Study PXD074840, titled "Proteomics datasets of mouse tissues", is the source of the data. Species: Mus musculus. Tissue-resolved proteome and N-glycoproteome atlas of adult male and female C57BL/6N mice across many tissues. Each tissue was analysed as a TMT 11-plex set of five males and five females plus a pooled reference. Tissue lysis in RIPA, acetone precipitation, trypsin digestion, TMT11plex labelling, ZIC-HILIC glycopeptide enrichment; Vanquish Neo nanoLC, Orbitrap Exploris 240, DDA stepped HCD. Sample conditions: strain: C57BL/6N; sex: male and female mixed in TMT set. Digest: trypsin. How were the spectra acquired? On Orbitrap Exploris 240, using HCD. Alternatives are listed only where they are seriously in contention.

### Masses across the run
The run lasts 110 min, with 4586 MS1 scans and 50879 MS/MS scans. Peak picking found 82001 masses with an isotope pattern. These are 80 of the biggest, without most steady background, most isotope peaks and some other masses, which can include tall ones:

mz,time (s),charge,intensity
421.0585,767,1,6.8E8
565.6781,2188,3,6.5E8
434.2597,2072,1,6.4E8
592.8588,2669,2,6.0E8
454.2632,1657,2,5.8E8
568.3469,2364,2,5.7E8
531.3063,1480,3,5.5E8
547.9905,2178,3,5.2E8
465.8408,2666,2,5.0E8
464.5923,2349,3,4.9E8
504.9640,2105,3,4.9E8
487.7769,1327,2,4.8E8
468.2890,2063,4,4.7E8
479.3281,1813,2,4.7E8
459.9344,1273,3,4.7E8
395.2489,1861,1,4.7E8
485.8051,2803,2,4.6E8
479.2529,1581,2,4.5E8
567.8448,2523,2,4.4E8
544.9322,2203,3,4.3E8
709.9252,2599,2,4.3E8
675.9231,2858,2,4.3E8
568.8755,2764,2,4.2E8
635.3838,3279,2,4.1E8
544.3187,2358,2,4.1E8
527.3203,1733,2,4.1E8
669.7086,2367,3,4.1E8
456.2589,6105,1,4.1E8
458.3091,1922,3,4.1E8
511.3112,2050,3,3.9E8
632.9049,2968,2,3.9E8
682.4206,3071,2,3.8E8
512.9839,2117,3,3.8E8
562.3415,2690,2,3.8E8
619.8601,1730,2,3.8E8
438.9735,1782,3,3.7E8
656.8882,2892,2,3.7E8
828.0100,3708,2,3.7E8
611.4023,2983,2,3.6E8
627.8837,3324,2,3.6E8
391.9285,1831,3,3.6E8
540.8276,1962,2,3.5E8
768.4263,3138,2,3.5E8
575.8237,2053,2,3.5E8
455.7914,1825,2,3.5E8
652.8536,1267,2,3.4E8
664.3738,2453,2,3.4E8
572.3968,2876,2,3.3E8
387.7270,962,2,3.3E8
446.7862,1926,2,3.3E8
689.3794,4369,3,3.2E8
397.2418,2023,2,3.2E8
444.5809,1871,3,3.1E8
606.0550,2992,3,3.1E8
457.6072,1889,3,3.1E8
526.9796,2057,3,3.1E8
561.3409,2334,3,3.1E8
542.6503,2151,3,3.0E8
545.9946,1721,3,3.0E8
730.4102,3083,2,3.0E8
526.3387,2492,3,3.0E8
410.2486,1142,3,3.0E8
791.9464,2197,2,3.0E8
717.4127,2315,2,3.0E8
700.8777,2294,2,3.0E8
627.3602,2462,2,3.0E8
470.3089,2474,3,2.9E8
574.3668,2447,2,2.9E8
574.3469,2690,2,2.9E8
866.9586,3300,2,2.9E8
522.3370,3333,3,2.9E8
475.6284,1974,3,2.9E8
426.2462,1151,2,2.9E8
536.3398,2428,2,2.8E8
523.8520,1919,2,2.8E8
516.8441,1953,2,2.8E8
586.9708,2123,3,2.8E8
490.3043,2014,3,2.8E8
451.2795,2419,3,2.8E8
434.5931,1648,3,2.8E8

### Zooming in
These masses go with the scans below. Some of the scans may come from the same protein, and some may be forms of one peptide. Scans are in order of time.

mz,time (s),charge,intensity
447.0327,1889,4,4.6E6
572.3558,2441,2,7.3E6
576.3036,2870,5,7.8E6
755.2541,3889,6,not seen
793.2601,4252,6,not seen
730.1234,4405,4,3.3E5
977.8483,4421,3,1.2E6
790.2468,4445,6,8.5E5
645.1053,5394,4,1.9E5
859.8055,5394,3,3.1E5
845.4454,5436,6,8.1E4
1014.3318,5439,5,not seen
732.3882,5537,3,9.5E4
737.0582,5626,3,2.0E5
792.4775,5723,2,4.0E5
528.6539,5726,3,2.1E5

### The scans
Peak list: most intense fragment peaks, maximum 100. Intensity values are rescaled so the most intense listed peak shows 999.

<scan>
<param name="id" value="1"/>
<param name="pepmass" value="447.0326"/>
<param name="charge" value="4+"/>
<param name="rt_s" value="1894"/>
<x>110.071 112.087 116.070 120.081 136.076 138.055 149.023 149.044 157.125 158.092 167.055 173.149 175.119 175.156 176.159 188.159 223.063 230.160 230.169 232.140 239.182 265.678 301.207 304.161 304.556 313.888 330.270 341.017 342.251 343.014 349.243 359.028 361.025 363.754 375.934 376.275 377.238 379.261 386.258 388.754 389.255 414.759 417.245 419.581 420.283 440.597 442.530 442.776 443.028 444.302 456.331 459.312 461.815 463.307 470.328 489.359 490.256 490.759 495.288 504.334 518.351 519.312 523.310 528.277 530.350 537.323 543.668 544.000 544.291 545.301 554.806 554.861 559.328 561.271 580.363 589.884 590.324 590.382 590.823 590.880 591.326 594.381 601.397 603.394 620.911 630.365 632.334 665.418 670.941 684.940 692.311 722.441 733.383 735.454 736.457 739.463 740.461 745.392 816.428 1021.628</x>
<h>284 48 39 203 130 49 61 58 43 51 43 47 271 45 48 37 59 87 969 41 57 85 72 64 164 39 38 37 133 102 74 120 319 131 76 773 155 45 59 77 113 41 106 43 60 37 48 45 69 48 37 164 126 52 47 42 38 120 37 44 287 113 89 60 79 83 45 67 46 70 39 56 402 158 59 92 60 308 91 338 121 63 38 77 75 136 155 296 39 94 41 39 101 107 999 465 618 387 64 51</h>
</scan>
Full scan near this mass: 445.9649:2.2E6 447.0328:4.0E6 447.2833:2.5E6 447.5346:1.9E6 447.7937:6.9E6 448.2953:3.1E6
Matched peaks: 175.119 (y1 +R), 304.161 (y2 +E), 417.245 (y3 +L), 545.301 (y4 +Q), 632.334 (y5 +S), 733.383 (y6 +T), 470.328 (b4^2), 313.888 (b4^3), 620.911 (b7^2 +LTS), 684.940 (b8^2 +Q), 158.092 (y1-NH3), 528.277 (y4-NH3), 363.754 (b2-NH3^2), 461.815 (b4-NH3^2), 442.530 (precursor-H2O^4), 442.776 (precursor-NH3^4), 112.087 (R-NH3 immonium), 230.169 (intact tag), 443.028 (precursor-NH3^4 isotope)
Match: [TMT6plex]-RK[TMT6plex]PVLTSQLER (prob. 90%)
Protein: Aldehyde dehydrogenase family 16 member A1 (Aldh16a1, Q571I9)

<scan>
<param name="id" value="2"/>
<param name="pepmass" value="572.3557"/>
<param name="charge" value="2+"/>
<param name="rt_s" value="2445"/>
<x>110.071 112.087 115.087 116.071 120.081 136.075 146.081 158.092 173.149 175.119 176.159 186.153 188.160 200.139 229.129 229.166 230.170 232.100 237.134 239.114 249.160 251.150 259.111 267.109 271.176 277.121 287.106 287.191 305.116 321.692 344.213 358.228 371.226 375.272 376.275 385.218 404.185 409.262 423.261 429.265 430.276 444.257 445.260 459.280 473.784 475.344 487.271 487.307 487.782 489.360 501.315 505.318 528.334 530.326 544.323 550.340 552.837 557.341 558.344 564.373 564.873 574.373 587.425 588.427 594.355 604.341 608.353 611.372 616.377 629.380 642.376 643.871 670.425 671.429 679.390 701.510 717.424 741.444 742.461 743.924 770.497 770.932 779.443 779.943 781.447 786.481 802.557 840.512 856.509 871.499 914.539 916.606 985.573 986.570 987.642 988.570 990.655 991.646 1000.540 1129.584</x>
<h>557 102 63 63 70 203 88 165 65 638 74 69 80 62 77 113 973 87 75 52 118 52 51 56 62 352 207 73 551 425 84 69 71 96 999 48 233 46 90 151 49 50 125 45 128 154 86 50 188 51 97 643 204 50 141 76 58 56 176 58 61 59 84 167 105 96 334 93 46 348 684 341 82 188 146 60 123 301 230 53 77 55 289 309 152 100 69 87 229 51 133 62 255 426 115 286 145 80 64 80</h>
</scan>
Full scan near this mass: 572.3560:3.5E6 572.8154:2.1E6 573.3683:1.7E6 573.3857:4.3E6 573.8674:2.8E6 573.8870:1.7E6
Matched peaks: 175.119 (y1 +R), 616.377 (y5), 786.481 (y7 +AV), 287.191 (b1 +[TMT6plex]-G), 358.228 (b2 +A), 429.265 (b3 +A), 528.334 (b4 +V), 629.380 (b5 +T), 742.461 (b6 +L), 856.509 (b7 +N), 158.092 (y1-NH3), 271.176 (y2-NH3), 385.218 (y3-NH3), 611.372 (b5-H2O), 112.087 (R-NH3 immonium), 230.170 (intact tag)
Match: [TMT6plex]-GAAVTLNIR (prob. 90%)
Protein: UDP-glucuronosyltransferase (Ugt2b36, Q3UEP4)
Likely interfering peptide: [TMT6plex]-K[TMT6plex]EEELQAALAR [z=3] - 430.276 (y4), 501.315 (y5), 871.499 (y8), 1000.540 (y9), 1129.584 (y10)

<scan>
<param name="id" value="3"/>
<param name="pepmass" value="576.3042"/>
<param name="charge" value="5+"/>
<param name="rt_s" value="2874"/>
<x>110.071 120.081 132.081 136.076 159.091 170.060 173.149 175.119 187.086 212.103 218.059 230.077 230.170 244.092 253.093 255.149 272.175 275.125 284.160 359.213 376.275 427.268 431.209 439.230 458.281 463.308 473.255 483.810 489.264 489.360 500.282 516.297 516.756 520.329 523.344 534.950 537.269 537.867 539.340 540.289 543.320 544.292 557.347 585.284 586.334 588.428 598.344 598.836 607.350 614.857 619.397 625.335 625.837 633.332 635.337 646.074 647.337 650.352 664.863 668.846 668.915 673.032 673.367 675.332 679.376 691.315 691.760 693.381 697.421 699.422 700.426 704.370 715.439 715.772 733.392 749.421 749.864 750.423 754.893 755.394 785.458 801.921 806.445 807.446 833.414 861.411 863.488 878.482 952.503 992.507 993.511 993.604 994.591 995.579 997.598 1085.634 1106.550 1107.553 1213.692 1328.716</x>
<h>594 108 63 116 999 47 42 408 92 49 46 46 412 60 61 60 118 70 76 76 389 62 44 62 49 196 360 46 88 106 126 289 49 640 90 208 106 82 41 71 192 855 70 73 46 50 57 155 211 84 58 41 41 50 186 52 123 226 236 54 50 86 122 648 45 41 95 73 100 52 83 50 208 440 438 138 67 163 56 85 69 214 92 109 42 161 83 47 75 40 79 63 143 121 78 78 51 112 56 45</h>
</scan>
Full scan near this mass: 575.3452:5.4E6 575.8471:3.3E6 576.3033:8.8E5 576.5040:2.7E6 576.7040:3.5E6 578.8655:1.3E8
Matched peaks: 175.119 (y1 +R), 500.282 (y4 +PLD), 1085.634 (y7 +PMK[TMT6plex]), 543.320 (y7^2), 1213.692 (y8 +Q), 607.350 (y8^2), 1328.716 (y9 +D), 664.863 (y9^2), 733.392 (y10^2 +H), 489.264 (y10^3), 801.921 (y11^2 +H), 534.950 (y11^3), 952.503 (y14^2 +STI), 635.337 (y14^3), 673.032 (y15^3 +L), 359.213 (b1 +[TMT6plex]-E), 473.255 (b2 +N), 544.292 (b3 +A), 675.332 (b4 +M), 861.411 (b5 +W), 598.344 (y8-H2O^2), 598.836 (y8-NH3^2), 516.297 (a3), 647.337 (a4), 833.414 (a5), 244.092 (DQ internal), 253.093 (HD internal), 275.125 (HH internal), 431.209 (MWL internal), 439.230 (STIH internal), 110.071 (H immonium), 159.091 (W immonium), 230.170 (intact tag), 673.367 (y15^3 isotope)
Match: [TMT6plex]-ENAMWLSTIHHDQPMK[TMT6plex]PLDR (prob. 99%)
Protein: UDP-glucuronosyltransferase (Ugt2b36, Q3UEP4)
Likely interfering peptide: [TMT6plex]-C[Carbamidomethyl]FIVGADNVGSK[TMT6plex] [z=3] - 376.275 (y1), 463.308 (y2), 520.329 (y3), 537.269 (b2), 619.397 (y4), 650.352 (b3), 749.421 (b4), 806.445 (b5), 992.507 (b7), 1106.550 (b8)

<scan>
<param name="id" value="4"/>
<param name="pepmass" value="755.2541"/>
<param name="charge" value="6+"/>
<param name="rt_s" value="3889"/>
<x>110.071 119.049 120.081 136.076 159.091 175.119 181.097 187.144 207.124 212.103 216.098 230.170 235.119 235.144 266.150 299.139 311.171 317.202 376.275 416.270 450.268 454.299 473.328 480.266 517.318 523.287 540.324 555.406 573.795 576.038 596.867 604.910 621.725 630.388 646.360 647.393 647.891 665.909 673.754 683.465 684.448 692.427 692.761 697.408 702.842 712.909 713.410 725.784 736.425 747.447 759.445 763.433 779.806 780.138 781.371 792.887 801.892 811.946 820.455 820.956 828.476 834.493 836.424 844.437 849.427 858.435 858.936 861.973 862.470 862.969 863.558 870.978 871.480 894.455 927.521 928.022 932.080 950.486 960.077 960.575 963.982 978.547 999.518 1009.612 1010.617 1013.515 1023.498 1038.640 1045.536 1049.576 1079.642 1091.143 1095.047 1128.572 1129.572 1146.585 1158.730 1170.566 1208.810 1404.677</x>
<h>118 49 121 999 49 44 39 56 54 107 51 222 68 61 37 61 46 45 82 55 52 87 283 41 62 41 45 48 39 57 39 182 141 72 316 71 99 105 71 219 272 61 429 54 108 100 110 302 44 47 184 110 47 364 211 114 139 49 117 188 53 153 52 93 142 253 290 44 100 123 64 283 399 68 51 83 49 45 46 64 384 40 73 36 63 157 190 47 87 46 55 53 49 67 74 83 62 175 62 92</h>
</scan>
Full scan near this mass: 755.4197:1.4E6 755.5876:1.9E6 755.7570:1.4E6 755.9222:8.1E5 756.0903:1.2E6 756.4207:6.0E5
Matched peaks: 376.275 (y1 +K[TMT6plex]), 473.328 (y2 +P), 683.465 (y4 +PL), 1208.810 (y7 +PAK[TMT6plex]), 604.910 (y7^2), 863.558 (y9^2 +C[Carbamidomethyl]K[TMT6plex]), 576.038 (y9^3), 932.080 (y10^2 +H), 621.725 (y10^3), 673.754 (y12^3 +GV), 1038.640 (y13^2 +G), 692.761 (y13^3), 725.784 (y14^3 +V), 780.138 (y15^3 +Y), 834.493 (y16^3 +Y), 317.202 (b1 +[TMT6plex]-S), 480.266 (b2 +Y), 781.371 (b4 +WD), 894.455 (b5 +L), 1023.498 (b6 +E), 1170.566 (b7 +F), 1404.677 (b9 +PH), 702.842 (b9^2), 801.892 (b11^2 +PT), 858.435 (b12^2 +L), 963.982 (b14^2 +PN), 1013.515 (b15^2 +V), 1095.047 (b16^2 +Y), 792.887 (b11-H2O^2), 849.427 (b12-H2O^2), 207.124 (PH-CO internal), 212.103 (PN internal), 235.119 (PH internal), 311.171 (PNV internal), 523.287 (PTLPN internal), 110.071 (H immonium), 120.081 (F immonium), 136.076 (Y immonium), 159.091 (W immonium), 230.170 (intact tag), 858.936 (b12^2 isotope)
Match: [TMT6plex]-SYWDLEFPHPTLPNVYYVGGVHC[Carbamidomethyl]K[TMT6plex]PAK[TMT6plex]PLPK[TMT6plex] (prob. 99%)
Protein: UDP-glucuronosyltransferase (Ugt2b36, Q3UEP4)
Likely interfering peptide: [TMT6plex]-SVTELNGDTITNTM[Oxidation]TLGDIVYK[TMT6plex]R [z=4] - 175.119 (y1), 416.270 (b2), 517.318 (b3), 646.360 (b4), 759.445 (b5), 1045.536 (b8), 1079.642 (y7), 1146.585 (b9)

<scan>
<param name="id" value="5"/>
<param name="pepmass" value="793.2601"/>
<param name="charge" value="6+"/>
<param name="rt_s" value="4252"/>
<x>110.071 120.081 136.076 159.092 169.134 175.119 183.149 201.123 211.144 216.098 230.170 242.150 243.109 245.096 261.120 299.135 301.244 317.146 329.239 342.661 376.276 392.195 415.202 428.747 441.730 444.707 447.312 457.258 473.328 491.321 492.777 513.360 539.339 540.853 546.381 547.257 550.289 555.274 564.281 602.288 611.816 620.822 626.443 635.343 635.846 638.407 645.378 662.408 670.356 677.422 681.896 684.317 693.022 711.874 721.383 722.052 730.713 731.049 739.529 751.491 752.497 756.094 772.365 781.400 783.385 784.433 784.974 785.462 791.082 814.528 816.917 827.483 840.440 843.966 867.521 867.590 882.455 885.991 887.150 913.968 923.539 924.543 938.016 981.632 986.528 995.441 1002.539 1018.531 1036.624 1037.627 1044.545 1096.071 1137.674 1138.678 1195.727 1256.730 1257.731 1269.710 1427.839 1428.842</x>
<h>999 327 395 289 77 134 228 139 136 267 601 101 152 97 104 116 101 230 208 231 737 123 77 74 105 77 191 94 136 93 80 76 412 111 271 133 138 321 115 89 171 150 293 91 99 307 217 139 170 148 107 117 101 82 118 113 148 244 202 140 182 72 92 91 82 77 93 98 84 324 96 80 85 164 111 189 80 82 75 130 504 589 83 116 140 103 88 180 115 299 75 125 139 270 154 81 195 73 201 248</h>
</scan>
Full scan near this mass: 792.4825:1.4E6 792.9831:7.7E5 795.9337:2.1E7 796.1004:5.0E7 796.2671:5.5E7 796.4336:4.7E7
Matched peaks: 376.276 (y1 +K[TMT6plex]), 447.312 (y2 +A), 546.381 (y3 +V), 677.422 (y4 +M), 1018.531 (y16^2), 662.408 (b4), 428.747 (b6^2 +HG), 457.258 (b7^2 +G), 492.777 (b8^2 +A), 550.289 (b9^2 +N[Deamidated]), 635.343 (b11^2 +GL), 781.400 (b13^2 +YE), 816.917 (b14^2 +A), 693.022 (b18^3), 730.713 (b19^3 +I), 1044.545 (b28^3), 415.202 (GIPM[Oxidation] internal), 110.071 (H immonium), 120.081 (F immonium), 136.076 (Y immonium), 230.170 (intact tag), 635.846 (b11^2 isotope), 731.049 (b19^3 isotope)
Match: [TMT6plex]-AFITHGGAN[Deamidated]GLYEAIHHGIPM[Oxidation]IGIPLFGEQHDNIAHMVAK[TMT6plex] selected as M+2 (prob. 90%)
Protein: UDP-glucuronosyltransferase (Ugt2b36, Q3UEP4)

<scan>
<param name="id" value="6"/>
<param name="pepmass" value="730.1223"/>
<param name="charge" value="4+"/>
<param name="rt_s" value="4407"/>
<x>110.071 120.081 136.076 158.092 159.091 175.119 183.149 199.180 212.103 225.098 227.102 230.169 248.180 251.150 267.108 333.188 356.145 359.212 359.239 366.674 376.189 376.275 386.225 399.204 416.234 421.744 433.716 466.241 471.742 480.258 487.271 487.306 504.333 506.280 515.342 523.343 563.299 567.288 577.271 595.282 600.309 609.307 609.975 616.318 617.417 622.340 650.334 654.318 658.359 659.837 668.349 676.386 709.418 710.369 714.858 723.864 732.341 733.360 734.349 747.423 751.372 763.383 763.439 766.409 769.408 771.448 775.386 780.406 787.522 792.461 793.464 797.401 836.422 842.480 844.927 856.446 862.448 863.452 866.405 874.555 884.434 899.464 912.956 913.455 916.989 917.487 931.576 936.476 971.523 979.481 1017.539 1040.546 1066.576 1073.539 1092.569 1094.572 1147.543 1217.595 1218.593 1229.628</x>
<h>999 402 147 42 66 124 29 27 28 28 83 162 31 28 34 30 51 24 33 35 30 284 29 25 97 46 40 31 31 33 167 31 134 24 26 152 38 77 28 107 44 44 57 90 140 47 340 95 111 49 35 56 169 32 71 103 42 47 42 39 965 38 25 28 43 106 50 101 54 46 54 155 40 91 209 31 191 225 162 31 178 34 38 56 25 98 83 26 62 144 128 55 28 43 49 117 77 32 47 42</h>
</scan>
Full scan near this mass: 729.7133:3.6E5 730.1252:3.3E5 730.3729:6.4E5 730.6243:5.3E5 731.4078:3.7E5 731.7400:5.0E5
Matched peaks: 175.119 (y1 +R), 333.188 (y3 +TG), 480.258 (y4 +F), 567.288 (y5 +S), 654.318 (y6 +S), 751.372 (y7 +P), 376.189 (y7^2), 866.405 (y8 +D), 979.481 (y9 +L), 1092.569 (y10 +L), 1229.628 (y11 +H), 416.234 (b2 +[TMT6plex]-AD), 487.271 (b3 +A), 650.334 (b4 +Y), 797.401 (b5 +F), 884.434 (b6 +S), 1094.572 (b8 +PI), 616.318 (b9^2 +H), 659.837 (b10^2 +S), 723.864 (b11^2 +Q), 780.406 (b12^2 +L), 844.927 (b13^2 +E), 913.455 (b14^2 +H), 609.307 (b14^3), 158.092 (y1-NH3), 733.360 (y7-H2O), 734.349 (y7-NH3), 714.858 (b11-H2O^2), 622.340 (a4), 769.408 (a5), 1066.576 (a8), 225.098 (HS internal), 251.150 (IH internal), 267.108 (EH internal), 466.241 (IHSQ internal), 110.071 (H immonium), 120.081 (F immonium), 136.076 (Y immonium), 230.169 (intact tag)
Match: [TMT6plex]-ADAYFSPIHSQLEHLLDPSSFTGR (prob. 99%)
Protein: Adenylosuccinate lyase (Adsl, P54822)

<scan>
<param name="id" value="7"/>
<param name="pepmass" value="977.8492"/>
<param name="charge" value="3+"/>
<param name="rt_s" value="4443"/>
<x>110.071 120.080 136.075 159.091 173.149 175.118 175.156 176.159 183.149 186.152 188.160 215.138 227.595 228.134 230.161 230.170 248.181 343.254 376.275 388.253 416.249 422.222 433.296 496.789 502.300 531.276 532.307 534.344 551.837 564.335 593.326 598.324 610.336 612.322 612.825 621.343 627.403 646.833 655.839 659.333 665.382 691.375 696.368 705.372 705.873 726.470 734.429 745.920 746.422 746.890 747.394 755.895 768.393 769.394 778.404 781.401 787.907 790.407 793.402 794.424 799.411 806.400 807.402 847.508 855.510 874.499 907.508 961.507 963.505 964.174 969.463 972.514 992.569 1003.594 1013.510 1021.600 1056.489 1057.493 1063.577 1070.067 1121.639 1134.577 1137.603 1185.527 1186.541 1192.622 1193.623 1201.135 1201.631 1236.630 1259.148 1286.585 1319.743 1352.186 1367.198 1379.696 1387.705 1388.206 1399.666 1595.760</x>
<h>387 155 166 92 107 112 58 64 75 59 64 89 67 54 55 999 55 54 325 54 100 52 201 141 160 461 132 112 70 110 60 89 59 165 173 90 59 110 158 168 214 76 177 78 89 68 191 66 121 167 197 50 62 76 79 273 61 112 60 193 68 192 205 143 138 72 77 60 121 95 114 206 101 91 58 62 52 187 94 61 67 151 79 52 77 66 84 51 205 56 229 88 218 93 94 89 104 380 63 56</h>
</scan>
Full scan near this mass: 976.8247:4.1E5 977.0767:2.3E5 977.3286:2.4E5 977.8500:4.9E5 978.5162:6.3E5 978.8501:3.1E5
Matched peaks: 376.275 (y1 +K[TMT6plex]), 433.296 (y2 +G), 564.335 (y3 +M), 665.382 (y4 +T), 794.424 (y5 +E), 907.508 (y6 +I), 1121.639 (y8 +TL), 1319.743 (y10 +PT), 1063.577 (y17^2), 1201.135 (y19^2 +QF), 416.249 (b1 +[TMT6plex]-W), 531.276 (b2 +D), 659.333 (b3 +Q), 806.400 (b4 +F), 969.463 (b5 +Y), 1056.489 (b6 +S), 1185.527 (b7 +E), 1286.585 (b8 +T), 1399.666 (b9 +L), 1192.622 (y19-NH3^2), 1595.760 (b11-NH3), 388.253 (a1), 778.404 (a4), 120.080 (F immonium), 136.075 (Y immonium), 159.091 (W immonium), 230.170 (intact tag)
Match: [TMT6plex]-WDQFYSETLGRPTTLIETMGK[TMT6plex] (prob. 99%)
Protein: UDP-glucuronosyltransferase (Ugt2b36, Q3UEP4)

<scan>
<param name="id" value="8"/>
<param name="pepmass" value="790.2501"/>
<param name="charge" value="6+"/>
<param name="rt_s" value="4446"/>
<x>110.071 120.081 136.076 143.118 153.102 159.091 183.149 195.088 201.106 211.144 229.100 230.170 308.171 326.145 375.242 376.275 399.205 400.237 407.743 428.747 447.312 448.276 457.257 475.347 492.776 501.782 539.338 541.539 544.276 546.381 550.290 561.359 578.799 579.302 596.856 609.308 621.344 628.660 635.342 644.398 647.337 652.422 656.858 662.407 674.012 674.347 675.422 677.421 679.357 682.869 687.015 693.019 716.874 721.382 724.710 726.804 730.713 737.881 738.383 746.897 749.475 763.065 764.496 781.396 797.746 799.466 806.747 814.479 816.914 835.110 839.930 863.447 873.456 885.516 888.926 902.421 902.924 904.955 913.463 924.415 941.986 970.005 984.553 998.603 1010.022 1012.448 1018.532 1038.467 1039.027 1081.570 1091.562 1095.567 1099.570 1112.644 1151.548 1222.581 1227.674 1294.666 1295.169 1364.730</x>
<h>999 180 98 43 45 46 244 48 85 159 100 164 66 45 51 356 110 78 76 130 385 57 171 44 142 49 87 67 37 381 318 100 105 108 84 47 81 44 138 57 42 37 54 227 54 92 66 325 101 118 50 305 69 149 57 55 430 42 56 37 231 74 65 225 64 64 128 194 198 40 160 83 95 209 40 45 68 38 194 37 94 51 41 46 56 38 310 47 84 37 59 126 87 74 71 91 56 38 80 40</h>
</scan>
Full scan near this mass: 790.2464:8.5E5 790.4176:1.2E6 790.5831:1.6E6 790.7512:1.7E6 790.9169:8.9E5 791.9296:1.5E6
Matched peaks: 376.275 (y1 +K[TMT6plex]), 447.312 (y2 +A), 546.381 (y3 +V), 677.421 (y4 +M), 814.479 (y5 +H), 407.743 (y5^2), 885.516 (y6 +A), 998.603 (y7 +I), 1112.644 (y8 +N), 1227.674 (y9 +D), 1364.730 (y10 +H), 682.869 (y10^2), 746.897 (y11^2 +Q), 839.930 (y13^2 +GE), 913.463 (y14^2 +F), 609.308 (y14^3), 970.005 (y15^2 +L), 1018.532 (y16^2 +P), 679.357 (y16^3), 448.276 (b2 +[TMT6plex]-AF), 561.359 (b3 +I), 662.407 (b4 +T), 799.466 (b5 +H), 400.237 (b5^2), 428.747 (b6^2 +G), 457.257 (b7^2 +G), 984.553 (b8 +A), 492.776 (b8^2), 1099.570 (b9 +N[Deamidated]), 550.290 (b9^2), 578.799 (b10^2 +G), 635.342 (b11^2 +L), 716.874 (b12^2 +Y), 781.396 (b13^2 +E), 816.914 (b14^2 +A), 873.456 (b15^2 +I), 941.986 (b16^2 +H), 674.012 (b17^3 +H), 1039.027 (b18^2 +G), 693.019 (b18^3), 1095.567 (b19^2 +I), 730.713 (b19^3), 763.065 (b20^3 +P), 806.747 (b21^3 +M), 1294.666 (b23^2 +IG), 863.447 (b23^3), 738.383 (y11-NH3^2), 904.955 (y14-NH3^2), 1010.022 (y16-NH3^2), 644.398 (b4-H2O), 1081.570 (b9-H2O), 183.149 (IP-CO internal), 195.088 (HG internal), 201.106 (PM-CO internal), 211.144 (IP internal), 229.100 (PM internal), 308.171 (HGI internal), 399.205 (GIPM internal), 544.276 (PLFGE internal), 110.071 (H immonium), 120.081 (F immonium), 136.076 (Y immonium), 230.170 (intact tag), 579.302 (b10^2 isotope), 674.347 (b17^3 isotope), 1295.169 (b23^2 isotope)
Match: [TMT6plex]-AFITHGGAN[Deamidated]GLYEAIHHGIPMIGIPLFGEQHDNIAHMVAK[TMT6plex] (prob. 99%)
Protein: UDP-glucuronosyltransferase (Ugt2b36, Q3UEP4)

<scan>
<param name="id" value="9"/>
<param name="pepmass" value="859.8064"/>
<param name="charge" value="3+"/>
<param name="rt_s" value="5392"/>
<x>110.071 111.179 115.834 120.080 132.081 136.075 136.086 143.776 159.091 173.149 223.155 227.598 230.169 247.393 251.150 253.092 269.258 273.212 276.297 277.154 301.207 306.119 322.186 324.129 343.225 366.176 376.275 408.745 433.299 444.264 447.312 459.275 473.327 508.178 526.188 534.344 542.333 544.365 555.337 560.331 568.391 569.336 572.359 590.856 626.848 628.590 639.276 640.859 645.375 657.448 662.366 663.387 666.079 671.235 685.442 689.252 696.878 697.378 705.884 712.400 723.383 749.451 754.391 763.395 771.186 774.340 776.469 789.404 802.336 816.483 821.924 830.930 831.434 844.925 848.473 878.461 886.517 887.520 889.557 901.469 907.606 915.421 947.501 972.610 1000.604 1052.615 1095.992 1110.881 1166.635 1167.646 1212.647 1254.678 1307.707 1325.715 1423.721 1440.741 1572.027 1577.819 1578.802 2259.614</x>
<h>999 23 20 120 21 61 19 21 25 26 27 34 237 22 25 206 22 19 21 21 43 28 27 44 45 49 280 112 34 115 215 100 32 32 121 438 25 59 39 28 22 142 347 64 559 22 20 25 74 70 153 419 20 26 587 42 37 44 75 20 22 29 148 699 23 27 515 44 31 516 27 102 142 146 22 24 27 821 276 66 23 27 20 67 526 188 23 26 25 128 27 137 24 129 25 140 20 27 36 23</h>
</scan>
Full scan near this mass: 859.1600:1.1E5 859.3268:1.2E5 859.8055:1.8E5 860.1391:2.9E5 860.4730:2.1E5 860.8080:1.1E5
Matched peaks: 376.275 (y1 +K[TMT6plex]), 447.312 (y2 +A), 534.344 (y3 +S), 663.387 (y4 +E), 776.469 (y5 +L), 889.557 (y6 +L), 1052.615 (y7 +Y), 1167.646 (y8 +D), 1254.678 (y9 +S), 1325.715 (y10 +A), 1440.741 (y11 +D), 789.404 (y12^2 +H), 301.207 (b1 +[TMT6plex]-A), 459.275 (b3 +GT), 572.359 (b4 +L), 685.442 (b5 +I), 816.483 (b6 +M), 887.520 (b7 +A), 1000.604 (b8 +L), 569.336 (b9^2 +H), 626.848 (b10^2 +D), 662.366 (b11^2 +A), 705.884 (b12^2 +S), 763.395 (b13^2 +D), 844.925 (b14^2 +Y), 901.469 (b15^2 +L), 645.375 (y4-H2O), 1307.707 (y10-H2O), 1423.721 (y11-NH3), 560.331 (b9-H2O^2), 696.878 (b12-H2O^2), 754.391 (b13-H2O^2), 273.212 (a1), 544.365 (a4), 657.448 (a5), 972.610 (a8), 223.155 (LH-CO internal), 251.150 (LH internal), 253.092 (HD internal), 277.154 (YL internal), 322.186 (ALH internal), 324.129 (HDA internal), 366.176 (LHD internal), 110.071 (H immonium), 136.075 (Y immonium), 230.169 (intact tag), 697.378 (b12-H2O^2 isotope)
Match: [TMT6plex]-AGTLIMALHDASDYLLESAK[TMT6plex] (prob. 99%)
Protein: Ceramide synthase 2 (Cers2, Q924Z4)

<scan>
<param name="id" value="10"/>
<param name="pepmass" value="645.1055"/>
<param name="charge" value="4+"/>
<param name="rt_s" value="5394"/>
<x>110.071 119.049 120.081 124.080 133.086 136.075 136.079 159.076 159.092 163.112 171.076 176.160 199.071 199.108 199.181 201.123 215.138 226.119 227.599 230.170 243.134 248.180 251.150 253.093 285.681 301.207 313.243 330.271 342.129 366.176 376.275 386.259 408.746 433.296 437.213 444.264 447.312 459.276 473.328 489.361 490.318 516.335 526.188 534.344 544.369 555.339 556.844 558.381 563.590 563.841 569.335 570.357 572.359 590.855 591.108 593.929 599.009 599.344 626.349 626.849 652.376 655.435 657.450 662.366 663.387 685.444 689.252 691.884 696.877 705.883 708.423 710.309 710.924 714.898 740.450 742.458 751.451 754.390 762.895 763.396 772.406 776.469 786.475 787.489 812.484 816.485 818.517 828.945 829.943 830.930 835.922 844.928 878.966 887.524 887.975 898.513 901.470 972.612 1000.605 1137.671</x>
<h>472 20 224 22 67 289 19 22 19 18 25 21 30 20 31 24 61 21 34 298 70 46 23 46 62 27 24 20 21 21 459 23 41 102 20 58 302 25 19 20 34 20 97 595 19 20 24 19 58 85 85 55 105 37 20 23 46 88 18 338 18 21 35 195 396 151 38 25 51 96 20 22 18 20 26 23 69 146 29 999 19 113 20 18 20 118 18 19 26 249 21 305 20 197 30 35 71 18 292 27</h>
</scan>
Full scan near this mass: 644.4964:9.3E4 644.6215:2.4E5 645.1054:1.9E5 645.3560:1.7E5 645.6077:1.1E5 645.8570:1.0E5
Same neutral mass as scan 9, at another charge and at about the same time. Shared peaks include scan 9's b13^2, b14^2, b15^2, y1, y2, y3, y4 and y5.
Matched peaks: 376.275 (y1 +K[TMT6plex]), 447.312 (y2 +A), 534.344 (y3 +S), 663.387 (y4 +E), 776.469 (y5 +L), 301.207 (b1 +[TMT6plex]-A), 459.276 (b3 +GT), 572.359 (b4 +L), 685.444 (b5 +I), 816.485 (b6 +M), 887.524 (b7 +A), 1000.605 (b8 +L), 1137.671 (b9 +H), 569.335 (b9^2), 626.849 (b10^2 +D), 662.366 (b11^2 +A), 705.883 (b12^2 +S), 763.396 (b13^2 +D), 844.928 (b14^2 +Y), 901.470 (b15^2 +L), 516.335 (y3-H2O), 696.877 (b12-H2O^2), 754.390 (b13-H2O^2), 835.922 (b14-H2O^2), 657.450 (a5), 972.612 (a8), 159.076 (GT internal), 215.138 (TL internal), 243.134 (LE internal), 251.150 (LH internal), 253.093 (HD internal), 366.176 (LHD internal), 437.213 (ALHD internal), 110.071 (H immonium), 136.075 (Y immonium), 230.170 (intact tag)
Match: [TMT6plex]-AGTLIMALHDASDYLLESAK[TMT6plex] (prob. 99%)
Protein: Ceramide synthase 2 (Cers2, Q924Z4)

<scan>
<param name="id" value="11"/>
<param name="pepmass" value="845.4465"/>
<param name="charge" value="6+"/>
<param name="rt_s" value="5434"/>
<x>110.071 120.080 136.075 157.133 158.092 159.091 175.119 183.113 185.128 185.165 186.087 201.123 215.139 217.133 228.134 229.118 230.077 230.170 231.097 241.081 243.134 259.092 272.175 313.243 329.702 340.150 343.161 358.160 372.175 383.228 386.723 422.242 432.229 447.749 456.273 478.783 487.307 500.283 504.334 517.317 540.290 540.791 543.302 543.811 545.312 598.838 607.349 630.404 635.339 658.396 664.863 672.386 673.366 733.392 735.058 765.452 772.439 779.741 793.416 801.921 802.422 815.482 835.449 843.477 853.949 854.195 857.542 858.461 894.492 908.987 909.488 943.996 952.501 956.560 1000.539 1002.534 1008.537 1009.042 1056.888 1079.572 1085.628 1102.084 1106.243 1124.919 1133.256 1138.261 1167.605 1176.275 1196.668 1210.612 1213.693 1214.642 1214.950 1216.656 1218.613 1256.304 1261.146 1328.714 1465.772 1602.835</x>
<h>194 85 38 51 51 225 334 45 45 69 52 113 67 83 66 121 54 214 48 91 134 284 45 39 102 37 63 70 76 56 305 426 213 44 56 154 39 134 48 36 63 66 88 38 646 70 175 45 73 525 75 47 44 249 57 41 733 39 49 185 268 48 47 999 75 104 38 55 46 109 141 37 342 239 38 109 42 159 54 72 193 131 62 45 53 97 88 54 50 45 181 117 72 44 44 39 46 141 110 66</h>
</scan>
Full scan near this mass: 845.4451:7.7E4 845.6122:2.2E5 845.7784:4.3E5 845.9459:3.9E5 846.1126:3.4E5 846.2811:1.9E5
Compared with scan 3, the neutral mass is about 2190.15 Da heavier. Shared peaks include that scan's y8, y8^2, y9, y9^2, y10^2, y11^2, y14^2 and y14^3.
Matched peaks: 175.119 (y1 +R), 500.283 (y4 +PLD), 857.542 (y5 +K[TMT6plex]), 1085.628 (y7 +PM), 1213.693 (y8 +Q), 607.349 (y8^2), 1328.714 (y9 +D), 664.863 (y9^2), 1465.772 (y10 +H), 733.392 (y10^2), 1602.835 (y11 +H), 801.921 (y11^2), 858.461 (y12^2 +I), 908.987 (y13^2 +T), 952.501 (y14^2 +S), 635.339 (y14^3), 1009.042 (y15^2 +L), 1102.084 (y16^2 +W), 735.058 (y16^3), 1167.605 (y17^2 +M), 802.422 (y18^3 +A), 1002.534 (y21^3 +K[TMT6plex]EN), 1056.888 (y22^3 +Y), 1138.261 (y24^3 +PF), 1176.275 (y25^3 +N), 432.229 (b2 +[TMT6plex]-SD), 545.312 (b3 +L), 658.396 (b4 +L), 772.439 (b5 +N), 843.477 (b6 +A), 956.560 (b7 +L), 1214.642 (b9 +EE), 158.092 (y1-NH3), 1196.668 (y8-NH3), 598.838 (y8-NH3^2), 793.416 (y11-NH3^2), 943.996 (y14-NH3^2), 1000.539 (y15-NH3^2), 517.317 (a3), 630.404 (a4), 815.482 (a6), 157.133 (AL-CO internal), 183.113 (LS-H2O internal), 185.128 (AL internal), 186.087 (NA internal), 201.123 (LS internal), 215.139 (TI internal), 228.134 (LN internal), 229.118 (DL internal), 230.077 (DN internal), 231.097 (EE-CO internal), 241.081 (EE-H2O internal), 243.134 (LE internal), 259.092 (EE internal), 340.150 (EEV-H2O internal), 343.161 (IDN internal), 358.160 (EEV internal), 372.175 (LEE internal), 487.307 (K[TMT6plex]E internal), 672.386 (K[TMT6plex]ENA internal), 765.452 (PFYK[TMT6plex] internal), 894.492 (PFYK[TMT6plex]E internal), 1008.537 (PFYK[TMT6plex]EN internal), 110.071 (H immonium), 120.080 (F immonium), 136.075 (Y immonium), 159.091 (W immonium), 230.170 (intact tag), 909.488 (y13^2 isotope)
Match: [TMT6plex]-SDLLNALEEVIDNPFYK[TMT6plex]ENAMWLSTIHHDQPMK[TMT6plex]PLDR (prob. 99%)
Protein: UDP-glucuronosyltransferase (Ugt2b36, Q3UEP4)

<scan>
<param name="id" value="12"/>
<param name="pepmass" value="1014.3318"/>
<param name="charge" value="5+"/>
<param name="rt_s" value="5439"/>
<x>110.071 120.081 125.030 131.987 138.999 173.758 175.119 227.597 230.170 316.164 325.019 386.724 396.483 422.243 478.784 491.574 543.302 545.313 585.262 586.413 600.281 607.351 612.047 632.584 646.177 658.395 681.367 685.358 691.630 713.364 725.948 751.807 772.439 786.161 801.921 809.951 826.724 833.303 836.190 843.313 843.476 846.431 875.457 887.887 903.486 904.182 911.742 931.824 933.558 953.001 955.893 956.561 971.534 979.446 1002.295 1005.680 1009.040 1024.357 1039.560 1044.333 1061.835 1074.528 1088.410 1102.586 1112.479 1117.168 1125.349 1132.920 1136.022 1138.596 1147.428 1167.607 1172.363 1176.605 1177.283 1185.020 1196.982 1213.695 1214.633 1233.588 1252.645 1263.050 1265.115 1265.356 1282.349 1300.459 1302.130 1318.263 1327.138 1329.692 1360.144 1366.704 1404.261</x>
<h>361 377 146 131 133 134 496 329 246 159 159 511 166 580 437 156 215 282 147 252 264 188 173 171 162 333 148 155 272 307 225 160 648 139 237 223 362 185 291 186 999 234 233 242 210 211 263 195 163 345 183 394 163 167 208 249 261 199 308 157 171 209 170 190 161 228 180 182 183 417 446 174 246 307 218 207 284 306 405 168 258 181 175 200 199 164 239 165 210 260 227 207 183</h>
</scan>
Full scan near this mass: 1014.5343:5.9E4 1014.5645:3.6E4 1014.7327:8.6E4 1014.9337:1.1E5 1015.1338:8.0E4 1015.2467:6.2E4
The same neutral mass as scan 11, at another charge and at about the same time. Recurring here: that scan's b6, b7, y1, y8, y8^2, y11^2, y15^2 and y17^2.
Matched peaks: 175.119 (y1 +R), 1213.695 (y8), 607.351 (y8^2), 801.921 (y11^2 +HHD), 1009.040 (y15^2), 1167.607 (y17^2 +MW), 545.313 (b3 +[TMT6plex]-SDL), 658.395 (b4 +L), 772.439 (b5 +N), 843.476 (b6 +A), 956.561 (b7 +L), 110.071 (H immonium), 120.081 (F immonium), 230.170 (intact tag)
Match: [TMT6plex]-SDLLNALEEVIDNPFYK[TMT6plex]ENAMWLSTIHHDQPMK[TMT6plex]PLDR (prob. 90%)
Protein: UDP-glucuronosyltransferase (Ugt2b36, Q3UEP4)

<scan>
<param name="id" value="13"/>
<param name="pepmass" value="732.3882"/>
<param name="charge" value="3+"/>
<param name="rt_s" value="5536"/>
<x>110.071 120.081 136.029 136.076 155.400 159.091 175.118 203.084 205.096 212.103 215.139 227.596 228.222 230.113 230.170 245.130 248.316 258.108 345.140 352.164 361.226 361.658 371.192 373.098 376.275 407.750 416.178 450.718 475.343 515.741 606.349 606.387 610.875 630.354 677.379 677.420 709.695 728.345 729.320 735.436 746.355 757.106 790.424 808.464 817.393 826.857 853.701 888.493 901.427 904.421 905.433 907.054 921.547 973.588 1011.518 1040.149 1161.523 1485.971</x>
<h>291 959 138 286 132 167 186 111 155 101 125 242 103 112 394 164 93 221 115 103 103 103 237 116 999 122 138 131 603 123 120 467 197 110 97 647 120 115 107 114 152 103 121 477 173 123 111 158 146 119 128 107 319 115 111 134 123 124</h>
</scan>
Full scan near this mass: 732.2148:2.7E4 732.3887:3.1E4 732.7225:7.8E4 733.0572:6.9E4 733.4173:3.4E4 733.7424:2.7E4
Matched peaks: 376.275 (y1 +K[TMT6plex]), 475.343 (y2 +V), 606.387 (y3 +M), 677.420 (y4 +A), 808.464 (y5 +M), 921.547 (y6 +I), 258.108 (b2 +QE), 371.192 (b3 +L), 746.355 (b6 +PFM), 817.393 (b7 +A), 1161.523 (b10 +TEN), 630.354 (y9-H2O^2), 728.345 (b6-H2O), 729.320 (b6-NH3), 230.113 (a2), 203.084 (MA internal), 245.130 (PF internal), 345.140 (TEN internal), 416.178 (ATEN internal), 120.081 (F immonium), 230.170 (intact tag)
Match: QELPFMATENIIMAMVK[TMT6plex] (prob. 99%)
Protein: Adenylosuccinate lyase (Adsl, P54822)

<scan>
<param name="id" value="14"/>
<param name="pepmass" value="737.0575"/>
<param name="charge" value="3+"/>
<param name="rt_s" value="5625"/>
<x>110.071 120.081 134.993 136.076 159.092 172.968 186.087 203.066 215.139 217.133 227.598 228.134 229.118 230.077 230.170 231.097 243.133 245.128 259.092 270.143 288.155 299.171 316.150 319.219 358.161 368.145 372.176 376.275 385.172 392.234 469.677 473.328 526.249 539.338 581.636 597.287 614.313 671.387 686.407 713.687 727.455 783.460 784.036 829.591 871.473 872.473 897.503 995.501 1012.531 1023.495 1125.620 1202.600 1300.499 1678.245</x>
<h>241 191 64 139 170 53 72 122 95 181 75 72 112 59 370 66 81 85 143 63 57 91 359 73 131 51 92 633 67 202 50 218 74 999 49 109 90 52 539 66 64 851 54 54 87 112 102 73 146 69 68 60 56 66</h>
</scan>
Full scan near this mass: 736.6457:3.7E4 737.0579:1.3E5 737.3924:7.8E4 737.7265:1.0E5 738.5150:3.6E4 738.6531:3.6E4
Matched peaks: 376.275 (y1 +K[TMT6plex]), 539.338 (y2 +Y), 686.407 (y3 +F), 783.460 (y4 +P), 392.234 (y4^2), 897.503 (y5 +N), 1012.531 (y6 +D), 1125.620 (y7 +I), 203.066 (b2 +SD), 316.150 (b3 +L), 614.313 (b6 +LNA), 995.501 (y6-NH3), 526.249 (b5-NH3), 597.287 (b6-NH3), 288.155 (a3), 186.087 (NA internal), 215.139 (LE-CO internal), 217.133 (PF-CO internal), 228.134 (LN internal), 229.118 (DL internal), 230.077 (DN internal), 231.097 (EE-CO internal), 243.133 (LE internal), 245.128 (PF internal), 259.092 (EE internal), 299.171 (LNA internal), 358.161 (EEV internal), 372.176 (LEE internal), 120.081 (F immonium), 136.076 (Y immonium), 230.170 (intact tag)
Match: SDLLNALEEVIDNPFYK[TMT6plex] (prob. 99%)
Protein: UDP-glucuronosyltransferase (Ugt2b36, Q3UEP4)

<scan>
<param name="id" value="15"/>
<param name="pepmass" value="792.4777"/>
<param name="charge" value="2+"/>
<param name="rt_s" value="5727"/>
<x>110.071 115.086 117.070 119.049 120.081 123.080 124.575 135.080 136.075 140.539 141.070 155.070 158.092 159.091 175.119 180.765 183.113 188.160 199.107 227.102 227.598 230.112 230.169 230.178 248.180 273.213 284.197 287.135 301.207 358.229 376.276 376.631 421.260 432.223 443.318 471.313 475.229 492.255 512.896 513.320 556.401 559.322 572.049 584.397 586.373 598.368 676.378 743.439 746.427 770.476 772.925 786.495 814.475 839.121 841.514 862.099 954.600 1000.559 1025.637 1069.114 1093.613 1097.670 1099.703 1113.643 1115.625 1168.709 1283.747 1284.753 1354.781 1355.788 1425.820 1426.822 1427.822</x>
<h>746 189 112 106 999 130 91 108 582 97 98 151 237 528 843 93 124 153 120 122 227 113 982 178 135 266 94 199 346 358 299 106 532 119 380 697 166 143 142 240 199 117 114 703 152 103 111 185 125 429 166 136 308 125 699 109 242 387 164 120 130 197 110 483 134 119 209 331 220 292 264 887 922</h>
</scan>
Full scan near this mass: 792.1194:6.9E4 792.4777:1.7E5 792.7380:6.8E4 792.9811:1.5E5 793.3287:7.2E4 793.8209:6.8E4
Matched peaks: 175.119 (y1 +R), 559.322 (y5), 743.439 (y7 +LA), 814.475 (y8 +A), 1000.559 (y9 +W), 1113.643 (y10 +L), 1283.747 (y12 +GL), 301.207 (b1 +[TMT6plex]-A), 358.229 (b2 +G), 471.313 (b3 +L), 584.397 (b4 +L), 770.476 (b5 +W), 841.514 (b6 +A), 954.600 (b7 +L), 1025.637 (b8 +A), 158.092 (y1-NH3), 287.135 (y2-NH3), 273.213 (a1), 443.318 (a3), 556.401 (a4), 284.197 (GLL internal), 159.091 (W immonium), 230.169 (intact tag)
Match: [TMT6plex]-AGLLWALAAALER (prob. 99%)
Protein: Aldehyde dehydrogenase family 16 member A1 (Aldh16a1, Q571I9)

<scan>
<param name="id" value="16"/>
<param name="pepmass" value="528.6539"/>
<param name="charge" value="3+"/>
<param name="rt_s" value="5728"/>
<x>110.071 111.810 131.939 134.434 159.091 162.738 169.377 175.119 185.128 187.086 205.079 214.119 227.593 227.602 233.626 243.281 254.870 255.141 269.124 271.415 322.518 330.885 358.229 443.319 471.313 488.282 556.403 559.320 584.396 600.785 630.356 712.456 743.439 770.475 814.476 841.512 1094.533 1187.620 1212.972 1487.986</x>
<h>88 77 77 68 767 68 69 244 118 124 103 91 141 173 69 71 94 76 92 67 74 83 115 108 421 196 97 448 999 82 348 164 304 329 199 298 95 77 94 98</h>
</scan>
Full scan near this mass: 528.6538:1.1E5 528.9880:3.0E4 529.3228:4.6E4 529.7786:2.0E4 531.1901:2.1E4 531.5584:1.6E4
The same neutral mass as scan 15, at another charge and at about the same time. Shared peaks include scan 15's b3, b4, b5, b6, y1, y5, y7 and y8.
Matched peaks: 175.119 (y1 +R), 488.282 (y4 +ALE), 559.320 (y5 +A), 630.356 (y6 +A), 743.439 (y7 +L), 814.476 (y8 +A), 358.229 (b2 +[TMT6plex]-AG), 471.313 (b3 +L), 584.396 (b4 +L), 770.475 (b5 +W), 841.512 (b6 +A), 443.319 (a3), 556.403 (a4), 185.128 (AL internal), 214.119 (AAA internal), 159.091 (W immonium)
Match: [TMT6plex]-AGLLWALAAALER (prob. 99%)
Protein: Aldehyde dehydrogenase family 16 member A1 (Aldh16a1, Q571I9)

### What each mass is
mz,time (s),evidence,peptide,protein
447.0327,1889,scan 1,[TMT6plex]-RK[TMT6plex]PVLTSQLER,Aldh16a1
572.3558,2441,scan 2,[TMT6plex]-GAAVTLNIR,Ugt2b36
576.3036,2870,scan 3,[TMT6plex]-ENAMWLSTIHHDQPMK[TMT6plex]PLDR,Ugt2b36
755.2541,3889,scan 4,[TMT6plex]-SYWDLEFPHPTLPNVYYVGGVHC[Carbamidomethyl]K[TMT6plex]PAK[TMT6plex]PLPK[TMT6plex],Ugt2b36
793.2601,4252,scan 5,[TMT6plex]-AFITHGGAN[Deamidated]GLYEAIHHGIPM[Oxidation]IGIPLFGEQHDNIAHMVAK[TMT6plex] selected as M+2,Ugt2b36
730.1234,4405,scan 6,[TMT6plex]-ADAYFSPIHSQLEHLLDPSSFTGR,Adsl
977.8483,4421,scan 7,[TMT6plex]-WDQFYSETLGRPTTLIETMGK[TMT6plex],Ugt2b36
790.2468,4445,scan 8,[TMT6plex]-AFITHGGAN[Deamidated]GLYEAIHHGIPMIGIPLFGEQHDNIAHMVAK[TMT6plex],Ugt2b36
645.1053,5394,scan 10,[TMT6plex]-AGTLIMALHDASDYLLESAK[TMT6plex],Cers2
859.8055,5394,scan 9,[TMT6plex]-AGTLIMALHDASDYLLESAK[TMT6plex],Cers2
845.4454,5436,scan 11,[TMT6plex]-SDLLNALEEVIDNPFYK[TMT6plex]ENAMWLSTIHHDQPMK[TMT6plex]PLDR,Ugt2b36
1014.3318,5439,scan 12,[TMT6plex]-SDLLNALEEVIDNPFYK[TMT6plex]ENAMWLSTIHHDQPMK[TMT6plex]PLDR,Ugt2b36
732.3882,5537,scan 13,QELPFMATENIIMAMVK[TMT6plex],Adsl
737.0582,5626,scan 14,SDLLNALEEVIDNPFYK[TMT6plex],Ugt2b36
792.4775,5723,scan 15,[TMT6plex]-AGLLWALAAALER,Aldh16a1
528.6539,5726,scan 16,[TMT6plex]-AGLLWALAAALER,Aldh16a1

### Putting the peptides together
- Scans 1, 15 and 16: 2 peptides of Aldehyde dehydrogenase family 16 member A1 (Aldh16a1, Q571I9). These scans cover residues 589-612 of its 802 residues.
- Scans 2, 3, 4, 5, 7, 8, 11, 12 and 14: 7 peptides of UDP-glucuronosyltransferase (Ugt2b36, Q3UEP4). These scans cover residues 233-253, 261-291, 371-419 and 424-460 of its 530 residues.
- Scans 6 and 13: 2 peptides of Adenylosuccinate lyase (Adsl, P54822). These scans cover residues 375-391 and 429-452 of its 484 residues.